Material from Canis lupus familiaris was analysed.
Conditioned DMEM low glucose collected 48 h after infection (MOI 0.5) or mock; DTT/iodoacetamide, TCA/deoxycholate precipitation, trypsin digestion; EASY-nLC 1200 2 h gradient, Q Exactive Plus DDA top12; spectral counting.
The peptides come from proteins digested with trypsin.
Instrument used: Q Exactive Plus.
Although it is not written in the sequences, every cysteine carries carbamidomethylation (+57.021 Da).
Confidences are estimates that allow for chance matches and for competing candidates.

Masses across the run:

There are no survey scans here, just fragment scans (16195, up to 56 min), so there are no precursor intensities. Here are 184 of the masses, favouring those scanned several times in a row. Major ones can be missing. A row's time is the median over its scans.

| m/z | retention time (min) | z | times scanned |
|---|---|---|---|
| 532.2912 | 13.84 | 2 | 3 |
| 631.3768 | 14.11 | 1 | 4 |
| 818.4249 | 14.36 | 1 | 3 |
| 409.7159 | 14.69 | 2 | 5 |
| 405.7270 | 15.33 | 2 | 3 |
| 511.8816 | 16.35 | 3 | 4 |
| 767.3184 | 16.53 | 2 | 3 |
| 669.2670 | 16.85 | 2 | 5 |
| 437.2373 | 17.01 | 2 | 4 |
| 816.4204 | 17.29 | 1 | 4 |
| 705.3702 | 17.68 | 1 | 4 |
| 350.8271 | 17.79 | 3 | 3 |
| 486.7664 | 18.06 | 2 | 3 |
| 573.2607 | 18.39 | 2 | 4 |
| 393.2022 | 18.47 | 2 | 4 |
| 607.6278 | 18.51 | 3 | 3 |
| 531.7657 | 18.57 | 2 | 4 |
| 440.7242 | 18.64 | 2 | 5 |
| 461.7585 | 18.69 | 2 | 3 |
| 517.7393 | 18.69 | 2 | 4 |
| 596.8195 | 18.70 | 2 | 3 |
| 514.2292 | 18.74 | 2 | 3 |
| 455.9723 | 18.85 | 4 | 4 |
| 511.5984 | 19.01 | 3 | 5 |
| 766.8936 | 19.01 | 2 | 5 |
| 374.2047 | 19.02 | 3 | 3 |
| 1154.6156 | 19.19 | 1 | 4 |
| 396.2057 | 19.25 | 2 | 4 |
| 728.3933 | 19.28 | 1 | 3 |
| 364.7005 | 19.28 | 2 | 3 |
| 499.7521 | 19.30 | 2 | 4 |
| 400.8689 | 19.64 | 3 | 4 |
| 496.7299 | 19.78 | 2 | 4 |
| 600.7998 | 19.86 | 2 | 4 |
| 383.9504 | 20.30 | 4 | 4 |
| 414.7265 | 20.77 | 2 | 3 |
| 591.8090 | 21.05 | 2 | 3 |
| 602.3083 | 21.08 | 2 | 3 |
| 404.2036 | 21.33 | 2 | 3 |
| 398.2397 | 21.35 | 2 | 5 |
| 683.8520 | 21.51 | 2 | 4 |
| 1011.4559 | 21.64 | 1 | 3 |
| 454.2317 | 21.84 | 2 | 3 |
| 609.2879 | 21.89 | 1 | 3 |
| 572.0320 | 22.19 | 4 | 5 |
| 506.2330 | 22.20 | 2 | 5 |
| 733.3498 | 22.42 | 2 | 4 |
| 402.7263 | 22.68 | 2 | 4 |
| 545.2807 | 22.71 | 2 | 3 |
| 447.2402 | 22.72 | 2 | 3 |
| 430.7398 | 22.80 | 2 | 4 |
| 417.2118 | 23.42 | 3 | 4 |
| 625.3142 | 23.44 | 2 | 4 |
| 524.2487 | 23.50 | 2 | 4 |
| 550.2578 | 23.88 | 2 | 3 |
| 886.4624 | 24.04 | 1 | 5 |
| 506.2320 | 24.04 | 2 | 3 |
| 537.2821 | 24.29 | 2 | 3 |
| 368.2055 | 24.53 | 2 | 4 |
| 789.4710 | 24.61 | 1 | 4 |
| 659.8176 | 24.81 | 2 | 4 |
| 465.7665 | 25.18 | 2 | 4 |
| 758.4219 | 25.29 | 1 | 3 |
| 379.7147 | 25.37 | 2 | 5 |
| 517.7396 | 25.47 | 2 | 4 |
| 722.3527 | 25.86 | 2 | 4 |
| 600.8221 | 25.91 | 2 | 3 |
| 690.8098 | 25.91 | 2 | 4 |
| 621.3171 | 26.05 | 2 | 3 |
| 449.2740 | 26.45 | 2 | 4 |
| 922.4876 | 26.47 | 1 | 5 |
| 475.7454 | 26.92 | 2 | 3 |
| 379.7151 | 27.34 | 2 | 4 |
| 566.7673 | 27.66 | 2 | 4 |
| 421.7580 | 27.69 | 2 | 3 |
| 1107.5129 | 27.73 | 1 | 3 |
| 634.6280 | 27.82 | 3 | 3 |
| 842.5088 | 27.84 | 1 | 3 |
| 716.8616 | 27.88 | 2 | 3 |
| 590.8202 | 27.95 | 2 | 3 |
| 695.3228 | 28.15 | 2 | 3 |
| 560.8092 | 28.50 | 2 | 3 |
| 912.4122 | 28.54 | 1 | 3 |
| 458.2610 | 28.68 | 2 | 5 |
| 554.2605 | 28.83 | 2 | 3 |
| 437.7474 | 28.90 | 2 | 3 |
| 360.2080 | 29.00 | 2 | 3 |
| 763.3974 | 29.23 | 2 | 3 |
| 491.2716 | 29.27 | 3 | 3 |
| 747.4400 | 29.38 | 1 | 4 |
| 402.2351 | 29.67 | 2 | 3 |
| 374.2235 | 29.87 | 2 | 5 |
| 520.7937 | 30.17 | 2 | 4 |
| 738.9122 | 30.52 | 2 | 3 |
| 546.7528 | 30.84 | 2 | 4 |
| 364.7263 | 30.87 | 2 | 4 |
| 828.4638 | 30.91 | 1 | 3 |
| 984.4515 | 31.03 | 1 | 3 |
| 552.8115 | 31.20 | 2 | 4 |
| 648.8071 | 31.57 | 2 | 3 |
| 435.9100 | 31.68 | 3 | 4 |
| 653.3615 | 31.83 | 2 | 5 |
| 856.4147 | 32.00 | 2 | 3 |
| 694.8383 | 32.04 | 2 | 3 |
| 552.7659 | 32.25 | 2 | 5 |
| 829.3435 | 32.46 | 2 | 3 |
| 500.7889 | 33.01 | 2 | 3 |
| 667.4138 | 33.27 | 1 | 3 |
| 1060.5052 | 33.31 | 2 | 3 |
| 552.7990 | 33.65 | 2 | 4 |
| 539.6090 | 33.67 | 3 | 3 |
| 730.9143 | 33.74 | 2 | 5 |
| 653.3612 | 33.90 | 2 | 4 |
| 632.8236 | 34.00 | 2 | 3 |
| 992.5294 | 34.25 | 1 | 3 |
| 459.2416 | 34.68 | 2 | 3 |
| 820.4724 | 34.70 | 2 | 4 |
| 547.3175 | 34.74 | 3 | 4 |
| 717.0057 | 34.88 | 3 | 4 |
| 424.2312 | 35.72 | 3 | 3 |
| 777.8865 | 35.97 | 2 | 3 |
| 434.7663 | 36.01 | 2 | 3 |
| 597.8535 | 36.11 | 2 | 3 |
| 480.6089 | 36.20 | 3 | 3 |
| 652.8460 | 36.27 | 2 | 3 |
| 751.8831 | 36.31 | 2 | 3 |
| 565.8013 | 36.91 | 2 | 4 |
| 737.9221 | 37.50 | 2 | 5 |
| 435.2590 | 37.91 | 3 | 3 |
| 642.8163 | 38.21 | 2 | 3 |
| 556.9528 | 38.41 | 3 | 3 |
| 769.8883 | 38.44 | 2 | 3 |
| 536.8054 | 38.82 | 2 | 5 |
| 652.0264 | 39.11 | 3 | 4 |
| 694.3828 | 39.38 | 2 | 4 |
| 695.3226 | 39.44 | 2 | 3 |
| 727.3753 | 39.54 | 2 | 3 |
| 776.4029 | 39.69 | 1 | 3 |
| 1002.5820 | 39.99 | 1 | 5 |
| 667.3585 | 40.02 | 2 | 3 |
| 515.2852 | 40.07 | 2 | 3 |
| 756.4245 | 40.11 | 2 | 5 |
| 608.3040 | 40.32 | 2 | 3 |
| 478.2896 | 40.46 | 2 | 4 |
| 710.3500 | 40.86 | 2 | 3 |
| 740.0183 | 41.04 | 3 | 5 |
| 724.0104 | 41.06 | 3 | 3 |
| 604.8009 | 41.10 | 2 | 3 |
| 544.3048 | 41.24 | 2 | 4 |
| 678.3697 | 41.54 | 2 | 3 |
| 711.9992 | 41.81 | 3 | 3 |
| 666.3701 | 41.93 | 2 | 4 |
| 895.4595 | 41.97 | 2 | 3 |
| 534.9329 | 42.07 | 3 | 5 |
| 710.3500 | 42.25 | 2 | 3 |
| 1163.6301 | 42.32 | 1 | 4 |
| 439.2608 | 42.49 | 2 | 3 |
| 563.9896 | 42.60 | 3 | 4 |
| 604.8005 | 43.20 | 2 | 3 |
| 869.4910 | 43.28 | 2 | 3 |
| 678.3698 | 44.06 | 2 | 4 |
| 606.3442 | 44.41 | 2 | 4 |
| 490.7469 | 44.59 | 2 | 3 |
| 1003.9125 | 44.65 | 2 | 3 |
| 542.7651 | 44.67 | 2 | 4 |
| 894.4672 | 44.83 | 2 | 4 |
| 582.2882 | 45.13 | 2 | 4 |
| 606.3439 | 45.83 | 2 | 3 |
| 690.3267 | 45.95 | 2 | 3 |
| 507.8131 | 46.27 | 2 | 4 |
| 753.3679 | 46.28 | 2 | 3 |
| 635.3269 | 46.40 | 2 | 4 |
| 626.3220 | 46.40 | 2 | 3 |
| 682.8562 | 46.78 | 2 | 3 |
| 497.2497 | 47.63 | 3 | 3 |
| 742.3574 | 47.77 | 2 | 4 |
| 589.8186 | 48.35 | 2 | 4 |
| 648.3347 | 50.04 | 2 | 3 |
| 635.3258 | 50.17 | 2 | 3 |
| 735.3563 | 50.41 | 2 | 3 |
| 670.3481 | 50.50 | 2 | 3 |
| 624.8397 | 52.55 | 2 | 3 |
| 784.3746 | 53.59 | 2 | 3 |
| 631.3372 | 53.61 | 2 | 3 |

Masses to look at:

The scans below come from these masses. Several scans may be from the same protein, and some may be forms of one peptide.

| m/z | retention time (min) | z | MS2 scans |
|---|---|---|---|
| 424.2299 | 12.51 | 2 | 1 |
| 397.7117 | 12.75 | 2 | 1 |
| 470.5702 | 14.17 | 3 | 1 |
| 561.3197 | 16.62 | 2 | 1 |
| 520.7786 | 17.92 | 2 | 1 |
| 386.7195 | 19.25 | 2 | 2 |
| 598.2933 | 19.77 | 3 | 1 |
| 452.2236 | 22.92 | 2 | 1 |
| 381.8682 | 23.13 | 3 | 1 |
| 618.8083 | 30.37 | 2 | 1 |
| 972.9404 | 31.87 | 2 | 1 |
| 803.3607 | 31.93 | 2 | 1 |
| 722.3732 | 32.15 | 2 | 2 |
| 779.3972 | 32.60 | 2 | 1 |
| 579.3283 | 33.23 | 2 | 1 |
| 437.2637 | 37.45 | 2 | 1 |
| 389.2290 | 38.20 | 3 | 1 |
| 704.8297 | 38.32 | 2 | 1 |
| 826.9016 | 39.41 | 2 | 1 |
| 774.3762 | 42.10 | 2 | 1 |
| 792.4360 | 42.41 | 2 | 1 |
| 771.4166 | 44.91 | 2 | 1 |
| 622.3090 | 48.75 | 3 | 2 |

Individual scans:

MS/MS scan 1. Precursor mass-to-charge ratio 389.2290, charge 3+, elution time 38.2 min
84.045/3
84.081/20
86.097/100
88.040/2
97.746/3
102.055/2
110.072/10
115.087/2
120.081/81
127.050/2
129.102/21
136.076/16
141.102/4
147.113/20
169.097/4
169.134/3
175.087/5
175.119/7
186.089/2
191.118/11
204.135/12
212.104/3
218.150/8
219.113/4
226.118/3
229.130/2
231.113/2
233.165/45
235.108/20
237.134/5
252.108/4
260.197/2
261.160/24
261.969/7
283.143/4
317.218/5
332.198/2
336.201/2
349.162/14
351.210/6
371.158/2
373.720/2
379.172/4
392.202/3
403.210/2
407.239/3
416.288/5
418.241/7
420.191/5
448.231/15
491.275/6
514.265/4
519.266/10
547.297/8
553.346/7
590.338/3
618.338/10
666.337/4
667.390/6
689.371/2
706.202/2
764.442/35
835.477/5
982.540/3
Annotation: -
Plausible peptides: none found

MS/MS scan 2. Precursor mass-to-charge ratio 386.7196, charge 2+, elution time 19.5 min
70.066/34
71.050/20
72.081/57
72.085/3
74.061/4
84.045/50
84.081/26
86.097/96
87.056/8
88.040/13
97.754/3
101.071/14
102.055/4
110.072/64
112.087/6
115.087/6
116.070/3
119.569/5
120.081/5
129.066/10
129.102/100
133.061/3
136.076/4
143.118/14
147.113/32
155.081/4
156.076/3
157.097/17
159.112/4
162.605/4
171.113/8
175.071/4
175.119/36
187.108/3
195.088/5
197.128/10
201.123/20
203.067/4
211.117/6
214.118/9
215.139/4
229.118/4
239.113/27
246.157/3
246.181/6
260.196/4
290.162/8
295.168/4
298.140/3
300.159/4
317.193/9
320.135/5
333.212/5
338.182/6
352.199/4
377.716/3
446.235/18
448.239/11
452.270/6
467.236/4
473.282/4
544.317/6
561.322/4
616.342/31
Annotation:
175.12 y1
246.16 y2
317.19 y3
446.24 y4
616.34 y6
157.10 b2
214.12 b3
300.16 y6-NH3^2+
129.10 a2
377.72 prec-H2O^2+
143.12 internal GL-CO
171.11 internal GL
72.08 imm(V)
84.05 imm(E-H2O)
86.10 imm(L/I)
102.06 imm(E)
112.09 imm(R-NH3)
Plausible peptides:
- GVGLEAAR, probability 99%

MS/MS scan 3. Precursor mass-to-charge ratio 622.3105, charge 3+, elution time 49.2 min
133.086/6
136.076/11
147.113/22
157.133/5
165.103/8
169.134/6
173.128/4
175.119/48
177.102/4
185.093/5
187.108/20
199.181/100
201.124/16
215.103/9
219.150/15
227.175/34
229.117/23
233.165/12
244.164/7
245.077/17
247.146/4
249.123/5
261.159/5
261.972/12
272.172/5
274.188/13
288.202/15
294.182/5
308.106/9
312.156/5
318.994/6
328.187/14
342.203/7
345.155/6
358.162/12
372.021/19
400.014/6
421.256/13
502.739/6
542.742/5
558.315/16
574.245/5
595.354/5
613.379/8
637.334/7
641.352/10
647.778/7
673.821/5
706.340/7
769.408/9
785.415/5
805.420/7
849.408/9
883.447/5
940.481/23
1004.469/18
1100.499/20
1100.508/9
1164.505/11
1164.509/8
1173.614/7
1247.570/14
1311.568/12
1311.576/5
Annotation:
175.12 y1
274.19 y2
421.26 y3
558.32 y4
1004.47 y8
502.74 y8^2+
1164.51 y9
1311.57 y10
227.18 b2
641.35 y5-CH4SO
769.41 y6-CH4SO
940.48 y8-CH4SO
1100.51 y9-CH4SO
574.25 y9-NH3^2+
1247.57 y10-CH4SO
647.78 y10-NH3^2+
199.18 a2
328.19 internal LDV
342.20 internal ILD
Plausible peptides:
- LILDVFCGNQM[+15.9949]HFVR, probability 99%

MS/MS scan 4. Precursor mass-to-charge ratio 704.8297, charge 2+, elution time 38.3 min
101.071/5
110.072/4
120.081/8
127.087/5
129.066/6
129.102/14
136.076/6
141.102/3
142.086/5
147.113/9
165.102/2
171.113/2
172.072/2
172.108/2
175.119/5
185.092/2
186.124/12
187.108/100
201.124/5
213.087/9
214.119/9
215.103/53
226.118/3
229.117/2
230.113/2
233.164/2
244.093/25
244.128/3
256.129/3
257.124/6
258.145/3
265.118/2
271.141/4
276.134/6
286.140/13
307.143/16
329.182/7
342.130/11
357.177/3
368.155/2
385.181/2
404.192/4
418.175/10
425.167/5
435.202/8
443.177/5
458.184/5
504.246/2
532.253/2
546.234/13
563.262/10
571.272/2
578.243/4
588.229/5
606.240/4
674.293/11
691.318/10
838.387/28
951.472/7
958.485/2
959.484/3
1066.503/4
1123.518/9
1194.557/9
Annotation:
147.11 y1
307.14 y2
435.20 y3
563.26 y4
691.32 y5
838.39 y6
951.47 y7
1066.50 y8
1123.52 y9
1194.56 y10
215.10 b2
286.14 b3
458.18 b5
571.27 b6
129.10 y1-H2O
418.18 y3-NH3
546.23 y4-NH3
674.29 y5-NH3
187.11 a2
258.15 a3
129.07 internal AG
171.11 internal VA
201.12 internal DI-CO
229.12 internal DI
244.09 internal AGD
257.12 internal QQ
276.13 internal FQ
357.18 internal AGDI
385.18 internal QQQ
404.19 internal FQQ
504.25 internal DIFQ
532.25 internal FQQQ
101.07 imm(Q)
120.08 imm(F)
Plausible peptides:
- DVAGDIFQQQCK, probability 99%

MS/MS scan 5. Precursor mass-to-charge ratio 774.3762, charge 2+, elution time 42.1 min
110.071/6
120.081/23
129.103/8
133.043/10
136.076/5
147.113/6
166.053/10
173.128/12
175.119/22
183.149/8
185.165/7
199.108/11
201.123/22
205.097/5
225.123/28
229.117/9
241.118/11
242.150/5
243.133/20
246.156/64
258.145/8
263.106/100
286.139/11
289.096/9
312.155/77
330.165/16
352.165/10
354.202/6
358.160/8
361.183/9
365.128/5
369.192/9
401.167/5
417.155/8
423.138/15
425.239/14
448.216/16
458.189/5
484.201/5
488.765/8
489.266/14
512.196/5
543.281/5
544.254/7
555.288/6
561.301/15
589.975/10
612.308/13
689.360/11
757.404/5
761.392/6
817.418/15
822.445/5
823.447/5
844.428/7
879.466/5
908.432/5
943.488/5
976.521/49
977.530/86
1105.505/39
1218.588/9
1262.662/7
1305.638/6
Annotation:
175.12 y1
246.16 y2
361.18 y3
448.22 y4
561.30 y5
689.36 y6
817.42 y7
1105.51 y9
1218.59 y10
243.13 b2
330.17 b3
544.25 y9-H2O^2+
225.12 b2-H2O
312.16 b3-H2O
425.24 b4-H2O
417.16 internal QCQ
133.04 imm(C(cam))
Plausible peptides:
- [+42.0106]-SLSIQCQQLSDAR, probability 99%

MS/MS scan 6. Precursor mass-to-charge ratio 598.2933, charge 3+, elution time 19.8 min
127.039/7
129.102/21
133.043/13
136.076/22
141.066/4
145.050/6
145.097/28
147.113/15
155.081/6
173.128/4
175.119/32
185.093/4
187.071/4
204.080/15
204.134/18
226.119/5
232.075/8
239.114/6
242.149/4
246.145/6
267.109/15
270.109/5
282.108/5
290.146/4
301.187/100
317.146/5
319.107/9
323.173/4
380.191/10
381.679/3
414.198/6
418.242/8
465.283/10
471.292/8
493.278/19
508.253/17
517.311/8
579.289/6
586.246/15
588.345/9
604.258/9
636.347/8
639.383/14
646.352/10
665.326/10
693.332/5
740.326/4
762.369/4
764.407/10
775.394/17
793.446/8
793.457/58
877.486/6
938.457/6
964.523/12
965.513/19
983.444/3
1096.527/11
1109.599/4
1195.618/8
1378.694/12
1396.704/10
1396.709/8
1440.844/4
Annotation:
175.12 y1
290.15 y2
418.24 y3
517.31 y4
646.35 y5
267.11 b2
380.19 b3
508.25 b4
579.29 b5
693.33 b6
239.11 a2
133.04 imm(C(cam))
136.08 imm(Y)
Plausible peptides:
- HELQANCYKEVKDR with an M+3 precursor, probability 90%

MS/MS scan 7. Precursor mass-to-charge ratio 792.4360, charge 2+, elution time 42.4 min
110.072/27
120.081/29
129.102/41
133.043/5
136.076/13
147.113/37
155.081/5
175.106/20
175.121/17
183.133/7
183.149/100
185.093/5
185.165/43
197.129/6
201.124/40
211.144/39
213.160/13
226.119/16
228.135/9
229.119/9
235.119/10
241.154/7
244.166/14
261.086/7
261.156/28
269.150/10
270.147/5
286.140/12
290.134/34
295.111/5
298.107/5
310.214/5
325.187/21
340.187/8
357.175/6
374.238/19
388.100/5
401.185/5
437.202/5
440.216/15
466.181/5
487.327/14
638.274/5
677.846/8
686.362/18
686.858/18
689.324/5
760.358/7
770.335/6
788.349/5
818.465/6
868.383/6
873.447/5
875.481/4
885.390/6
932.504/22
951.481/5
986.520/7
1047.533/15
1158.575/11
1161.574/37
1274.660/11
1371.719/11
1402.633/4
Annotation:
147.11 y1
261.16 y2
374.24 y3
487.33 y4
818.47 y7
875.48 y8
932.50 y9
1047.53 y10
1161.57 y11
1274.66 y12
1371.72 y13
686.36 y13^2+
213.16 b2
310.21 b3
129.10 y1-H2O
677.85 y13-NH3^2+
951.48 b10-NH3
185.17 a2
325.19 internal PLN
440.22 internal PLND
686.86 y13^2+ isotope
Plausible peptides:
- LVPLNDGGTTELLNK, probability 99%

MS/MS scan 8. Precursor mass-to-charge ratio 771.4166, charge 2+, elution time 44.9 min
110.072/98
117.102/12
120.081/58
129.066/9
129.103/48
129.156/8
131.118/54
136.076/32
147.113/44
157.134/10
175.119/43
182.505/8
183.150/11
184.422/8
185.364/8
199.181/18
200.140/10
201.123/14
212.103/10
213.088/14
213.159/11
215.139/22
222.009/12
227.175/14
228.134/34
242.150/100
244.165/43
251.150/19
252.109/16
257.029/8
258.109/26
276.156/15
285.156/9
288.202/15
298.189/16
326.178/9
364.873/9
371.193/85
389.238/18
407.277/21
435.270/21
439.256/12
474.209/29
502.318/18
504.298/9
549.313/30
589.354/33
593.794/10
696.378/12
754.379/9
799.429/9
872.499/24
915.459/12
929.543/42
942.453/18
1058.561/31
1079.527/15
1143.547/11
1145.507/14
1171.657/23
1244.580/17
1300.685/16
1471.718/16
Annotation:
147.11 y1
276.16 y2
389.24 y3
502.32 y4
589.35 y5
872.50 y8
929.54 y9
1058.56 y10
1171.66 y11
1300.69 y12
242.15 b2
371.19 b3
129.10 y1-H2O
Plausible peptides:
- LQEIEGPSVSILEK, probability 90%

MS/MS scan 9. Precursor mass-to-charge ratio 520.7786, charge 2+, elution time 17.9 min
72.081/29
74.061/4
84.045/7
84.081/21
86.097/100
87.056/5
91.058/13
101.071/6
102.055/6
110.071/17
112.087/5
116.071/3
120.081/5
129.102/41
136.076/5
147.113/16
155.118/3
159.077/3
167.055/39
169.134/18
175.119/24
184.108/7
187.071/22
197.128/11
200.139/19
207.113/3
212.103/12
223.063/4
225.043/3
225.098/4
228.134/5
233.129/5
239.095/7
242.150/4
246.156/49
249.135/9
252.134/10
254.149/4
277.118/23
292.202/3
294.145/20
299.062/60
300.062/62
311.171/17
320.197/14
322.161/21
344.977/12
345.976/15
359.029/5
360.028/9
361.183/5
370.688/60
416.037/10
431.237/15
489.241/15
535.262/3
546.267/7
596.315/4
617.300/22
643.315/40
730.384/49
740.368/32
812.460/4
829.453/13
Annotation:
175.12 y1
246.16 y2
361.18 y3
489.24 y4
617.30 y5
730.38 y6
829.45 y7
212.10 b2
311.17 b3
294.15 b3-NH3
87.06 a1
184.11 a2
72.08 imm(V)
84.05 imm(Q-NH3)
86.10 imm(L/I)
101.07 imm(Q)
112.09 imm(R-NH3)
Plausible peptides:
- NPVLQQDAR, probability 99%

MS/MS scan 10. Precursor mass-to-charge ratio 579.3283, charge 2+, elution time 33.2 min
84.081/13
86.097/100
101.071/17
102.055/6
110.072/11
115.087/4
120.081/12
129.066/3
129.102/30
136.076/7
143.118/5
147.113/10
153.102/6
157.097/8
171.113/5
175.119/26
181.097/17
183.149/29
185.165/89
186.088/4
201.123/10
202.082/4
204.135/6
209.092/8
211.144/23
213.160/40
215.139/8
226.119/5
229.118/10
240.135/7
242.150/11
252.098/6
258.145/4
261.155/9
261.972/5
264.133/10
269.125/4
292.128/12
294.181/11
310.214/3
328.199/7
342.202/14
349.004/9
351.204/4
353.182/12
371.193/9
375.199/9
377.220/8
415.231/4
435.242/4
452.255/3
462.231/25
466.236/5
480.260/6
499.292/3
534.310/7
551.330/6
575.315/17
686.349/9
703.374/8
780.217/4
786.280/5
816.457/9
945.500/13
Annotation:
147.11 y1
261.16 y2
375.20 y3
462.23 y4
575.32 y5
703.37 y6
816.46 y7
945.50 y8
213.16 b2
342.20 b3
129.10 y1-H2O
686.35 y6-NH3
185.17 a2
201.12 internal LS
202.08 internal SN
229.12 internal VE
242.15 internal LQ
353.18 internal ELQ-H2O
371.19 internal ELQ
84.08 imm(K-NH3)
86.10 imm(L/I)
101.07 imm(Q)
102.06 imm(E)
Plausible peptides:
- LVELQLSNNK, probability 99%

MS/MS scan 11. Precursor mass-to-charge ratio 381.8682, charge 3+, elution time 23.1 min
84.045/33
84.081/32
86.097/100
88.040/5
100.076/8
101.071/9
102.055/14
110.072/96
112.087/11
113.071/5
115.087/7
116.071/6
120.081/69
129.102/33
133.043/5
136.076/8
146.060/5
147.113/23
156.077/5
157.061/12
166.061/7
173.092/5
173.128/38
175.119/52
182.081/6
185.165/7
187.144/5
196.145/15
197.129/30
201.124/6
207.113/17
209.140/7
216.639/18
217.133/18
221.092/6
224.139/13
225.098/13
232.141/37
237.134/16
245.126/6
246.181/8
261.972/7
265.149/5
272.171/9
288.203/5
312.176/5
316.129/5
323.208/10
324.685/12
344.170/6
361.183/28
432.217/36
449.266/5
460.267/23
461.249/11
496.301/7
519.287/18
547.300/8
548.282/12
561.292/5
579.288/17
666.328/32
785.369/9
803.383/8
Annotation:
175.12 y1
232.14 y2
361.18 y3
432.22 y4
579.29 y5
666.33 y6
803.38 y7
785.37 y7-H2O
224.14 b2-H2O
323.21 b3-H2O
460.27 b4-H2O
461.25 b4-NH3
547.30 b5-H2O
548.28 b5-NH3
101.07 a1
209.14 internal VH-CO
225.10 internal HS
237.13 internal VH
84.05 imm(E-H2O)
86.10 imm(L/I)
102.06 imm(E)
110.07 imm(H)
112.09 imm(R-NH3)
120.08 imm(F)
Plausible peptides:
- QLVHSFAEGR, probability 99%

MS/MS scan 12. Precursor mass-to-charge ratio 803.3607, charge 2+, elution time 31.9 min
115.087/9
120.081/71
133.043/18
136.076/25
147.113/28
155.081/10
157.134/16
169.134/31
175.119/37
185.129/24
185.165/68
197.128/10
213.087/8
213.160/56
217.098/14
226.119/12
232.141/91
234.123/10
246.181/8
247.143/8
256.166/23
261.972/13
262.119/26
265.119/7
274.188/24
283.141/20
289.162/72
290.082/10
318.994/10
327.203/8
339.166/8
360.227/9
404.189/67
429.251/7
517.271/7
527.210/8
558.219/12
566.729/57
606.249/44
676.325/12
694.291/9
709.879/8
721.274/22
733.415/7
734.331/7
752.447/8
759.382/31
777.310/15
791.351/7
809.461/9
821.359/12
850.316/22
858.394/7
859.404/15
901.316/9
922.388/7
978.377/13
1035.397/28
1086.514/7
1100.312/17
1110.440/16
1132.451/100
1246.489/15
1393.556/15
Annotation:
175.12 y1
232.14 y2
404.19 y4
606.25 y6
721.27 y7
850.32 y8
978.38 y9
1035.40 y10
1132.45 y11
566.73 y11^2+
1246.49 y12
1393.56 y13
213.16 b2
360.23 b3
558.22 y11-NH3^2+
185.17 a2
155.08 internal PG
234.12 internal FN-CO
247.14 internal VF
262.12 internal FN
283.14 internal PGQ
527.21 internal PGQED
120.08 imm(F)
Plausible peptides:
- LVFNPGQEDSDGDGR, probability 99%

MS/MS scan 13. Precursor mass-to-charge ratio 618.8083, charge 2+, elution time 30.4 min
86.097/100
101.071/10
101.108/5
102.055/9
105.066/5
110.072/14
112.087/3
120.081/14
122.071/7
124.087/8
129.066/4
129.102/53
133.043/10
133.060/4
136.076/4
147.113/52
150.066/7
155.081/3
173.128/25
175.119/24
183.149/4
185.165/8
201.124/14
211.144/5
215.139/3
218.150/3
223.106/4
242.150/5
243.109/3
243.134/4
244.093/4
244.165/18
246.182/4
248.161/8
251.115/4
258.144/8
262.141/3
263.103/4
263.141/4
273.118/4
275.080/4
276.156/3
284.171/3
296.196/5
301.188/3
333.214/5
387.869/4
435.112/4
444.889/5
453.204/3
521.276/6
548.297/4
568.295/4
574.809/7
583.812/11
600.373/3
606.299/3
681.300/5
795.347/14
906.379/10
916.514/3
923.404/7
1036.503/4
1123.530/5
Annotation:
147.11 y1
248.16 y2
521.28 y4
681.30 y5
795.35 y6
923.40 y7
1036.50 y8
1123.53 y9
201.12 b2
129.10 y1-H2O
906.38 y7-NH3
453.20 y7-H2O^2+
296.20 b3-H2O
173.13 a2
215.14 internal LT
242.15 internal LQ
243.11 internal QN
275.08 internal NC
435.11 internal NCC
86.10 imm(L/I)
101.07 imm(Q)
101.11 imm(K)
133.04 imm(C(cam))
Plausible peptides:
- LSLQNCCLTK, probability 99%

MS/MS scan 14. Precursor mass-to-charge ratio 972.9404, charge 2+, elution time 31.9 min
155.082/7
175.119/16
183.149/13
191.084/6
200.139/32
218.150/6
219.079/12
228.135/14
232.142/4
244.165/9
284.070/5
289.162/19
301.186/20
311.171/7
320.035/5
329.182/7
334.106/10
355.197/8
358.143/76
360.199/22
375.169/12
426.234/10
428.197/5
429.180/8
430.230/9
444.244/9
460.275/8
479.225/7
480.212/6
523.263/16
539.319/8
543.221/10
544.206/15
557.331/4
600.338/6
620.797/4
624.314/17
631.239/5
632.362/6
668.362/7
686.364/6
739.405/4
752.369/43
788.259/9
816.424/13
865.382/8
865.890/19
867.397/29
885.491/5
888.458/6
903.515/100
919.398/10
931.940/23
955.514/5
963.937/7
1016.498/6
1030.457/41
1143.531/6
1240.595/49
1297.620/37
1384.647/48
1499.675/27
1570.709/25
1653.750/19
Annotation:
175.12 y1
232.14 y2
289.16 y3
360.20 y4
523.26 y5
624.31 y6
752.37 y7
867.40 y8
1030.46 y9
1143.53 y10
1240.60 y11
620.80 y11^2+
1297.62 y12
1384.65 y13
1499.68 y14
1570.71 y15
228.14 b2
375.17 b3
1653.75 y16-CH4SO
311.17 b3-CH4SO
358.14 b3-NH3
428.20 b4-H2O
429.18 b4-NH3
543.22 b5-H2O
544.21 b5-NH3
631.24 b6-NH3
200.14 a2
963.94 prec-H2O^2+
155.08 internal GP
191.08 internal M[+15.9949]A-CO
219.08 internal M[+15.9949]A
334.11 internal M[+15.9949]AD
355.20 internal SGPI
Plausible peptides:
- QVM[+15.9949]ADSGPIYDQTYAGGR, probability 99%

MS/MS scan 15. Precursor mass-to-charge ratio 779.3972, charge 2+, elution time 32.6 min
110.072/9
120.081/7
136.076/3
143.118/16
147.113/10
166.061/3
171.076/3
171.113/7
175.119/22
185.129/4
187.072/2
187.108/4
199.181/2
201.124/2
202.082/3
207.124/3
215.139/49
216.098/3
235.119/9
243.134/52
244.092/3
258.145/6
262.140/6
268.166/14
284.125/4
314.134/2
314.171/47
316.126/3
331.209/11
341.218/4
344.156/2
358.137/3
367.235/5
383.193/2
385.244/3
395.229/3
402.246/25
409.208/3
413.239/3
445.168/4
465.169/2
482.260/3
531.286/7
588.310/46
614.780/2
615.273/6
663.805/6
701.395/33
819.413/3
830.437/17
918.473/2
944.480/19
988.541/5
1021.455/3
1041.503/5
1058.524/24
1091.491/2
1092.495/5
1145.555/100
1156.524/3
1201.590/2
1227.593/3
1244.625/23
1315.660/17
Annotation:
175.12 y1
331.21 y3
402.25 y4
531.29 y5
588.31 y6
701.40 y7
830.44 y8
944.48 y9
1058.52 y10
1145.56 y11
1244.63 y12
1315.66 y13
243.13 b2
314.17 b3
413.24 b4
1227.59 b12
1041.50 y10-NH3
395.23 b4-H2O
482.26 b5-H2O
215.14 a2
385.24 a4
143.12 internal AV-CO
171.11 internal AV
185.13 internal LA
187.07 internal GE
187.11 internal VS
202.08 internal SN
216.10 internal NE-CO
244.09 internal NE
258.15 internal AVS
316.13 internal SNN
358.14 internal NNE
445.17 internal SNNE
Plausible peptides:
- ELAVSNNEIGEAGVR, probability 99%

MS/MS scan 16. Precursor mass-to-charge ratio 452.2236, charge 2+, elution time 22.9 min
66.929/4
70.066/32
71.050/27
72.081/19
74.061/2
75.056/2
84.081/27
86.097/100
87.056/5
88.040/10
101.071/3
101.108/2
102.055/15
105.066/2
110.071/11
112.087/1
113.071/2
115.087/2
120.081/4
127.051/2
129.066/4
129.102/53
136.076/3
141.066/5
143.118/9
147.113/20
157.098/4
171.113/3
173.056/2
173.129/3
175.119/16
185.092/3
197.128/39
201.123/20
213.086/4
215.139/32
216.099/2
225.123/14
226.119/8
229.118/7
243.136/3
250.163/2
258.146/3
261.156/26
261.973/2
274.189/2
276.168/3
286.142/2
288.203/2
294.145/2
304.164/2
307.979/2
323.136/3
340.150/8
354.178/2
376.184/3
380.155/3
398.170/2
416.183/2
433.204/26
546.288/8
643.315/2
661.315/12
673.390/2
Annotation:
147.11 y1
261.16 y2
376.18 y3
433.20 y4
546.29 y5
661.32 y6
243.14 b2
129.10 y1-H2O
225.12 b2-H2O
340.15 b3-H2O
102.06 a1
215.14 a2
143.12 internal LG-CO
171.11 internal LG
173.06 internal GD
201.12 internal LD-CO
229.12 internal LD
286.14 internal DLG
84.08 imm(K-NH3)
86.10 imm(L/I)
87.06 imm(N)
88.04 imm(D)
101.11 imm(K)
Plausible peptides:
- ELDLGDNK, probability 99%

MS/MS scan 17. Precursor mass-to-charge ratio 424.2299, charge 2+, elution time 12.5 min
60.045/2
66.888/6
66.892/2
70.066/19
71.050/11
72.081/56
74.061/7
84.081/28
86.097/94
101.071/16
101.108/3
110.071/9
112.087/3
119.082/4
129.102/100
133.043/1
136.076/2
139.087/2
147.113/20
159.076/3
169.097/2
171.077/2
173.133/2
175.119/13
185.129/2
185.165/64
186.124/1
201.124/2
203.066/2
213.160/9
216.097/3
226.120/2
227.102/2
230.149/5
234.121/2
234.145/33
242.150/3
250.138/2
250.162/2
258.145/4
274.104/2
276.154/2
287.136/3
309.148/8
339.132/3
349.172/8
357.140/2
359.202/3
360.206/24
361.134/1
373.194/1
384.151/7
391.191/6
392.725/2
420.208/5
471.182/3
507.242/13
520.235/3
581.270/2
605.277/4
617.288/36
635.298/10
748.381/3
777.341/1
Annotation:
147.11 y1
234.15 y2
349.17 y3
420.21 y4
507.24 y5
635.30 y6
748.38 y7
213.16 b2
129.10 y1-H2O
617.29 y6-H2O
309.15 y6-H2O^2+
185.17 a2
159.08 internal SA
203.07 internal DS
216.10 internal QS
242.15 internal IQ
274.10 internal SAD
287.14 internal QSA
361.13 internal SADS
60.05 imm(S)
72.08 imm(V)
84.08 imm(K-NH3)
86.10 imm(L/I)
101.07 imm(Q)
101.11 imm(K)
Plausible peptides:
- VIQSADSK, probability 99%

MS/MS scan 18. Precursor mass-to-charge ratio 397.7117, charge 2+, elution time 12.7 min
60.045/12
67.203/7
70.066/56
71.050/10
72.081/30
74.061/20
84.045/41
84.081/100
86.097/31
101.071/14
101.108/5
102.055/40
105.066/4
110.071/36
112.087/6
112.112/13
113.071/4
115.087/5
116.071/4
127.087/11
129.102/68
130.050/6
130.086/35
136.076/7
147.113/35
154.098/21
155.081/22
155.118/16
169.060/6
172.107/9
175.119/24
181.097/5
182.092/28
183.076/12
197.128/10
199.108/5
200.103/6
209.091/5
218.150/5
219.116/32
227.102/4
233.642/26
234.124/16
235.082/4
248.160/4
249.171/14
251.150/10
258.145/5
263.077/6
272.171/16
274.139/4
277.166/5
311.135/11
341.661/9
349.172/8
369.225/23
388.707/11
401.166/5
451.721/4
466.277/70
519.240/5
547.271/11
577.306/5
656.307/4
Annotation:
175.12 y1
272.17 y2
369.23 y3
466.28 y4
233.64 y4^2+
200.10 b2
577.31 y5-H2O
182.09 b2-H2O
183.08 b2-NH3
311.14 b3-H2O
101.07 a1
172.11 a2
388.71 prec-H2O^2+
70.07 imm(P)
84.05 imm(E-H2O)
102.06 imm(E)
112.09 imm(R-NH3)
Plausible peptides:
- QAEPPPR, probability 98%

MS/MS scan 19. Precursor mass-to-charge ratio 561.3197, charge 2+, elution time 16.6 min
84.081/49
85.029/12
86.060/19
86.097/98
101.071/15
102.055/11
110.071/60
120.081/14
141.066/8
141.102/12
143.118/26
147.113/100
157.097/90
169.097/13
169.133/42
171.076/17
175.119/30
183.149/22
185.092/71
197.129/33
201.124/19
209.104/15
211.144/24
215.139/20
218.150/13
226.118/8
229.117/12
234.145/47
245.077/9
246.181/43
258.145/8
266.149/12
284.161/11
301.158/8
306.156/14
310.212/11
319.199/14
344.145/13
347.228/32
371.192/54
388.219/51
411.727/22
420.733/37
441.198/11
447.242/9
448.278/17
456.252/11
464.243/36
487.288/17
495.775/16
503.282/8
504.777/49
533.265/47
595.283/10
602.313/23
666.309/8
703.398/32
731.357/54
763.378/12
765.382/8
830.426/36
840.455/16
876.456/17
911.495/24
Annotation:
147.11 y1
246.18 y2
503.28 y4
703.40 y6
840.46 y7
420.73 y7^2+
911.50 y8
456.25 y8^2+
504.78 y9^2+
211.14 b2
876.46 b8
411.73 y7-H2O^2+
447.24 y8-H2O^2+
495.78 y9-H2O^2+
183.15 a2
306.16 internal PAH
84.08 imm(K-NH3)
86.10 imm(L/I)
101.07 imm(Q)
102.06 imm(E)
110.07 imm(H)
Plausible peptides:
- LPAHTVQEVK, probability 99%

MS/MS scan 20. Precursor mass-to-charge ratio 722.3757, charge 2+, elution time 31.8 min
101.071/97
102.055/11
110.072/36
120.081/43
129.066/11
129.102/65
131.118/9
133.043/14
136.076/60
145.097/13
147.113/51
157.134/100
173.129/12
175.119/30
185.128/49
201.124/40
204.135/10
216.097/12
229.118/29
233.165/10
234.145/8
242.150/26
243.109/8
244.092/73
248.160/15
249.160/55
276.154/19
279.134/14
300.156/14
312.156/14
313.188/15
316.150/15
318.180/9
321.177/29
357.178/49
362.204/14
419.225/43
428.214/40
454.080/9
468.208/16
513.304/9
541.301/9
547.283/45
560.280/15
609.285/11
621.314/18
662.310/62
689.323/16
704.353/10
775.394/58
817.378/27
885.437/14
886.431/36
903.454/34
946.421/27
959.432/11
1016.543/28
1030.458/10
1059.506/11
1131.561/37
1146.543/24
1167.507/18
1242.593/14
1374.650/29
Annotation:
147.11 y1
248.16 y2
362.20 y3
419.23 y4
547.28 y5
662.31 y6
775.39 y7
903.45 y8
1016.54 y9
1131.56 y10
185.13 b2
313.19 b3
428.21 b4
541.30 b5
129.10 y1-H2O
885.44 y8-H2O
886.43 y8-NH3
1242.59 y11-NH3
621.31 y11-H2O^2+
157.13 a2
513.30 a5
357.18 internal LQD
101.07 imm(Q)
Plausible peptides:
- ALQDLQLDQGNTK, probability 99%

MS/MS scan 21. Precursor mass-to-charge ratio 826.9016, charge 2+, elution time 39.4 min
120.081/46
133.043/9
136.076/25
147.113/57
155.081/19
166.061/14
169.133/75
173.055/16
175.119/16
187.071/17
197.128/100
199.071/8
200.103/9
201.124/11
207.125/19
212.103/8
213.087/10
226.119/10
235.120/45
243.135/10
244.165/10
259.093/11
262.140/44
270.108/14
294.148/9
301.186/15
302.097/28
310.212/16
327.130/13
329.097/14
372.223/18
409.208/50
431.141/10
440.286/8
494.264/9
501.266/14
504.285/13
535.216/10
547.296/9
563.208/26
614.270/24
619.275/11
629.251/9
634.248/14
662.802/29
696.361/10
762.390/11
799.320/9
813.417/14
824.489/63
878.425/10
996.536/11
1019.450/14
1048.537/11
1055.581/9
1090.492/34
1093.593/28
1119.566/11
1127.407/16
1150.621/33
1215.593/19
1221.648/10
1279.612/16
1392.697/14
Annotation:
147.11 y1
244.17 y2
301.19 y3
372.22 y4
501.27 y5
824.49 y8
996.54 y10
1093.59 y11
547.30 y11^2+
1150.62 y12
1221.65 y13
173.06 b2
302.10 b3
431.14 b4
212.10 internal GPG
226.12 internal AGP
270.11 internal PGD
327.13 internal GPGD
Plausible peptides:
- DGEEAGPGDPLLEAGPK with an M+1 precursor, probability 90%

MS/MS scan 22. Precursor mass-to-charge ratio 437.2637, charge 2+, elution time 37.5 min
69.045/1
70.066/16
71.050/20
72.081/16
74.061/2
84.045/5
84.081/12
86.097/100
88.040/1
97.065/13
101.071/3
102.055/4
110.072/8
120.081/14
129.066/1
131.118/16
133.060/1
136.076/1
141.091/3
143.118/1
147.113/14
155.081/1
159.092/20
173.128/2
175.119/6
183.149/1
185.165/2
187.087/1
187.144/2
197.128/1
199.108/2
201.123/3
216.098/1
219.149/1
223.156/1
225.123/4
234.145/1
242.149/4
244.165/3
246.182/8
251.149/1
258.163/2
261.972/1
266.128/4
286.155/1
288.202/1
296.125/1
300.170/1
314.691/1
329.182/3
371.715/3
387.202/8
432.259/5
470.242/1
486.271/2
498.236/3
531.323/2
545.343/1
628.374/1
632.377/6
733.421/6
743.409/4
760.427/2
Annotation:
147.11 y1
246.18 y2
432.26 y3
545.34 y4
632.38 y5
760.43 y6
242.15 b2
329.18 b3
743.41 y6-NH3
371.72 y6-H2O^2+
225.12 b2-NH3
173.13 internal SL-CO
201.12 internal SL
216.10 internal QS
286.16 internal WV
300.17 internal LW
387.20 internal SLW
486.27 internal SLWV
72.08 imm(V)
84.05 imm(Q-NH3)
84.08 imm(K-NH3)
86.10 imm(L/I)
101.07 imm(Q)
159.09 imm(W)
Plausible peptides:
- LQSLWVK, probability 90%

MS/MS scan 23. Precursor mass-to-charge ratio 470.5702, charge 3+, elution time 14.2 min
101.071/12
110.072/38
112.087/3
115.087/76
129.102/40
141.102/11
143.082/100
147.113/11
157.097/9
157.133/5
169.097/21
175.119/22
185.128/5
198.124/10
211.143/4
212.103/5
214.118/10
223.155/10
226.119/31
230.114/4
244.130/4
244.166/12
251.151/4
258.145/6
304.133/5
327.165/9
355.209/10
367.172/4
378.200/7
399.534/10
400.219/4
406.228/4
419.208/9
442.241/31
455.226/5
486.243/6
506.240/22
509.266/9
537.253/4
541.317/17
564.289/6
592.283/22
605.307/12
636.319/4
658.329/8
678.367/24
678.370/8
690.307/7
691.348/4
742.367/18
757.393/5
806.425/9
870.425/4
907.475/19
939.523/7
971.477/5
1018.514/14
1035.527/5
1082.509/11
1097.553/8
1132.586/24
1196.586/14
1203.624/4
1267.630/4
Annotation:
175.12 y1
419.21 y3
506.24 y4
605.31 y5
742.37 y6
870.43 y7
971.48 y8
486.24 y8^2+
1196.59 y10
399.53 y10^3+
1267.63 y11
143.08 b2
214.12 b3
355.21 y3-CH4SO
442.24 y4-CH4SO
678.37 y6-CH4SO
806.43 y7-CH4SO
907.48 y8-CH4SO
1082.51 y9-NH3
1132.59 y10-CH4SO
1203.62 y11-CH4SO
115.09 a2
141.10 internal AP-CO
169.10 internal AP
198.12 internal PQ-CO
212.10 internal QT-H2O
226.12 internal PQ
230.11 internal QT
327.17 internal PQT
367.17 internal TQH
455.23 internal PQTQ
592.28 internal PQTQH
691.35 internal PQTQHV
101.07 imm(Q)
110.07 imm(H)
112.09 imm(R-NH3)
Plausible peptides:
- AAAPQTQHVSPM[+15.9949]R, probability 99%

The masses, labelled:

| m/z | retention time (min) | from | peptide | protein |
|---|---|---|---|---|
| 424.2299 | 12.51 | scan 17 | VIQSADSK | IPO5 |
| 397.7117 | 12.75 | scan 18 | QAEPPPR | EEF1D |
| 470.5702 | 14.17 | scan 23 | AAAPQTQHVSPM[+15.9949]R | EEF1D |
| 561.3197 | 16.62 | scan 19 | LPAHTVQEVK | GRN |
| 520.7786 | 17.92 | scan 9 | NPVLQQDAR | CD276 |
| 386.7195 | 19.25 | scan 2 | GVGLEAAR | THBS2 |
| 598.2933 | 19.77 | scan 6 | HELQANCYKEVKDR with an M+3 precursor | a variant or close relative of CFL1 |
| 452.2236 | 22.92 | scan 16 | ELDLGDNK | RNH1 |
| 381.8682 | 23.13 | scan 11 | QLVHSFAEGR | CD276 |
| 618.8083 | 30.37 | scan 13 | LSLQNCCLTK | RNH1 |
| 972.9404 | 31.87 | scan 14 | QVM[+15.9949]ADSGPIYDQTYAGGR | THBS2 |
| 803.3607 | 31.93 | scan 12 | LVFNPGQEDSDGDGR | THBS2 |
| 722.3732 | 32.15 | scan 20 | ALQDLQLDQGNTK | LZTFL1 |
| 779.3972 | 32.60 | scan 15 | ELAVSNNEIGEAGVR | RNH1 |
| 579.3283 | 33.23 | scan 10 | LVELQLSNNK | RNH1 |
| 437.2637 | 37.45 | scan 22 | LQSLWVK | RNH1 |
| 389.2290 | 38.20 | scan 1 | no label | - |
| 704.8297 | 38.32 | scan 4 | DVAGDIFQQQCK | G6PD |
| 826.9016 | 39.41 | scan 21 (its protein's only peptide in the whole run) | DGEEAGPGDPLLEAGPK with an M+1 precursor | CDC37 (rests on one peptide) |
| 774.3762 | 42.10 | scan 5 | [+42.0106]-SLSIQCQQLSDAR | RNH1 |
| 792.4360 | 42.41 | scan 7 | LVPLNDGGTTELLNK | LZTFL1 |
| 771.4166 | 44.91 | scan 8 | LQEIEGPSVSILEK | COL14A1 |
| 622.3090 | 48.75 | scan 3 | LILDVFCGNQM[+15.9949]HFVR | G6PD |

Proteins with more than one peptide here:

- Scans 2, 12 and 14: 3 peptides of Thrombospondin-2 (THBS2, A0A8I3NB75). These scans cover residues 688-695, 969-983 and 1187-1204 of its 1227 residues.
- Scans 3 and 4: 2 peptides of Glucose-6-phosphate 1-dehydrogenase (G6PD, A0A8I3Q7C5). These scans cover residues 415-426 and 480-494 of its 624 residues.
- Scans 5, 10, 13, 15, 16 and 22: 6 peptides of Ribonuclease inhibitor (RNH1, A0A8I3Q8W6). These scans cover residues 4-16, 87-96, 171-185, 228-235, 312-318 and 340-349 of its 458 residues.
- Scans 7 and 20: 2 peptides of Leucine zipper transcription factor-like protein 1 (LZTFL1, A0A8C0T2W8). These scans cover residues 138-152 and 188-200 of its 299 residues.
- Scans 9 and 11: 2 peptides of CD276 antigen (CD276, A0A8I3PUN9). These scans cover residues 478-487 and 628-636 of its 938 residues.
- Scans 18 and 23: 2 peptides of Elongation factor 1-delta (EEF1D, A0A8P0TG83). These scans cover residues 708-727 of its 864 residues.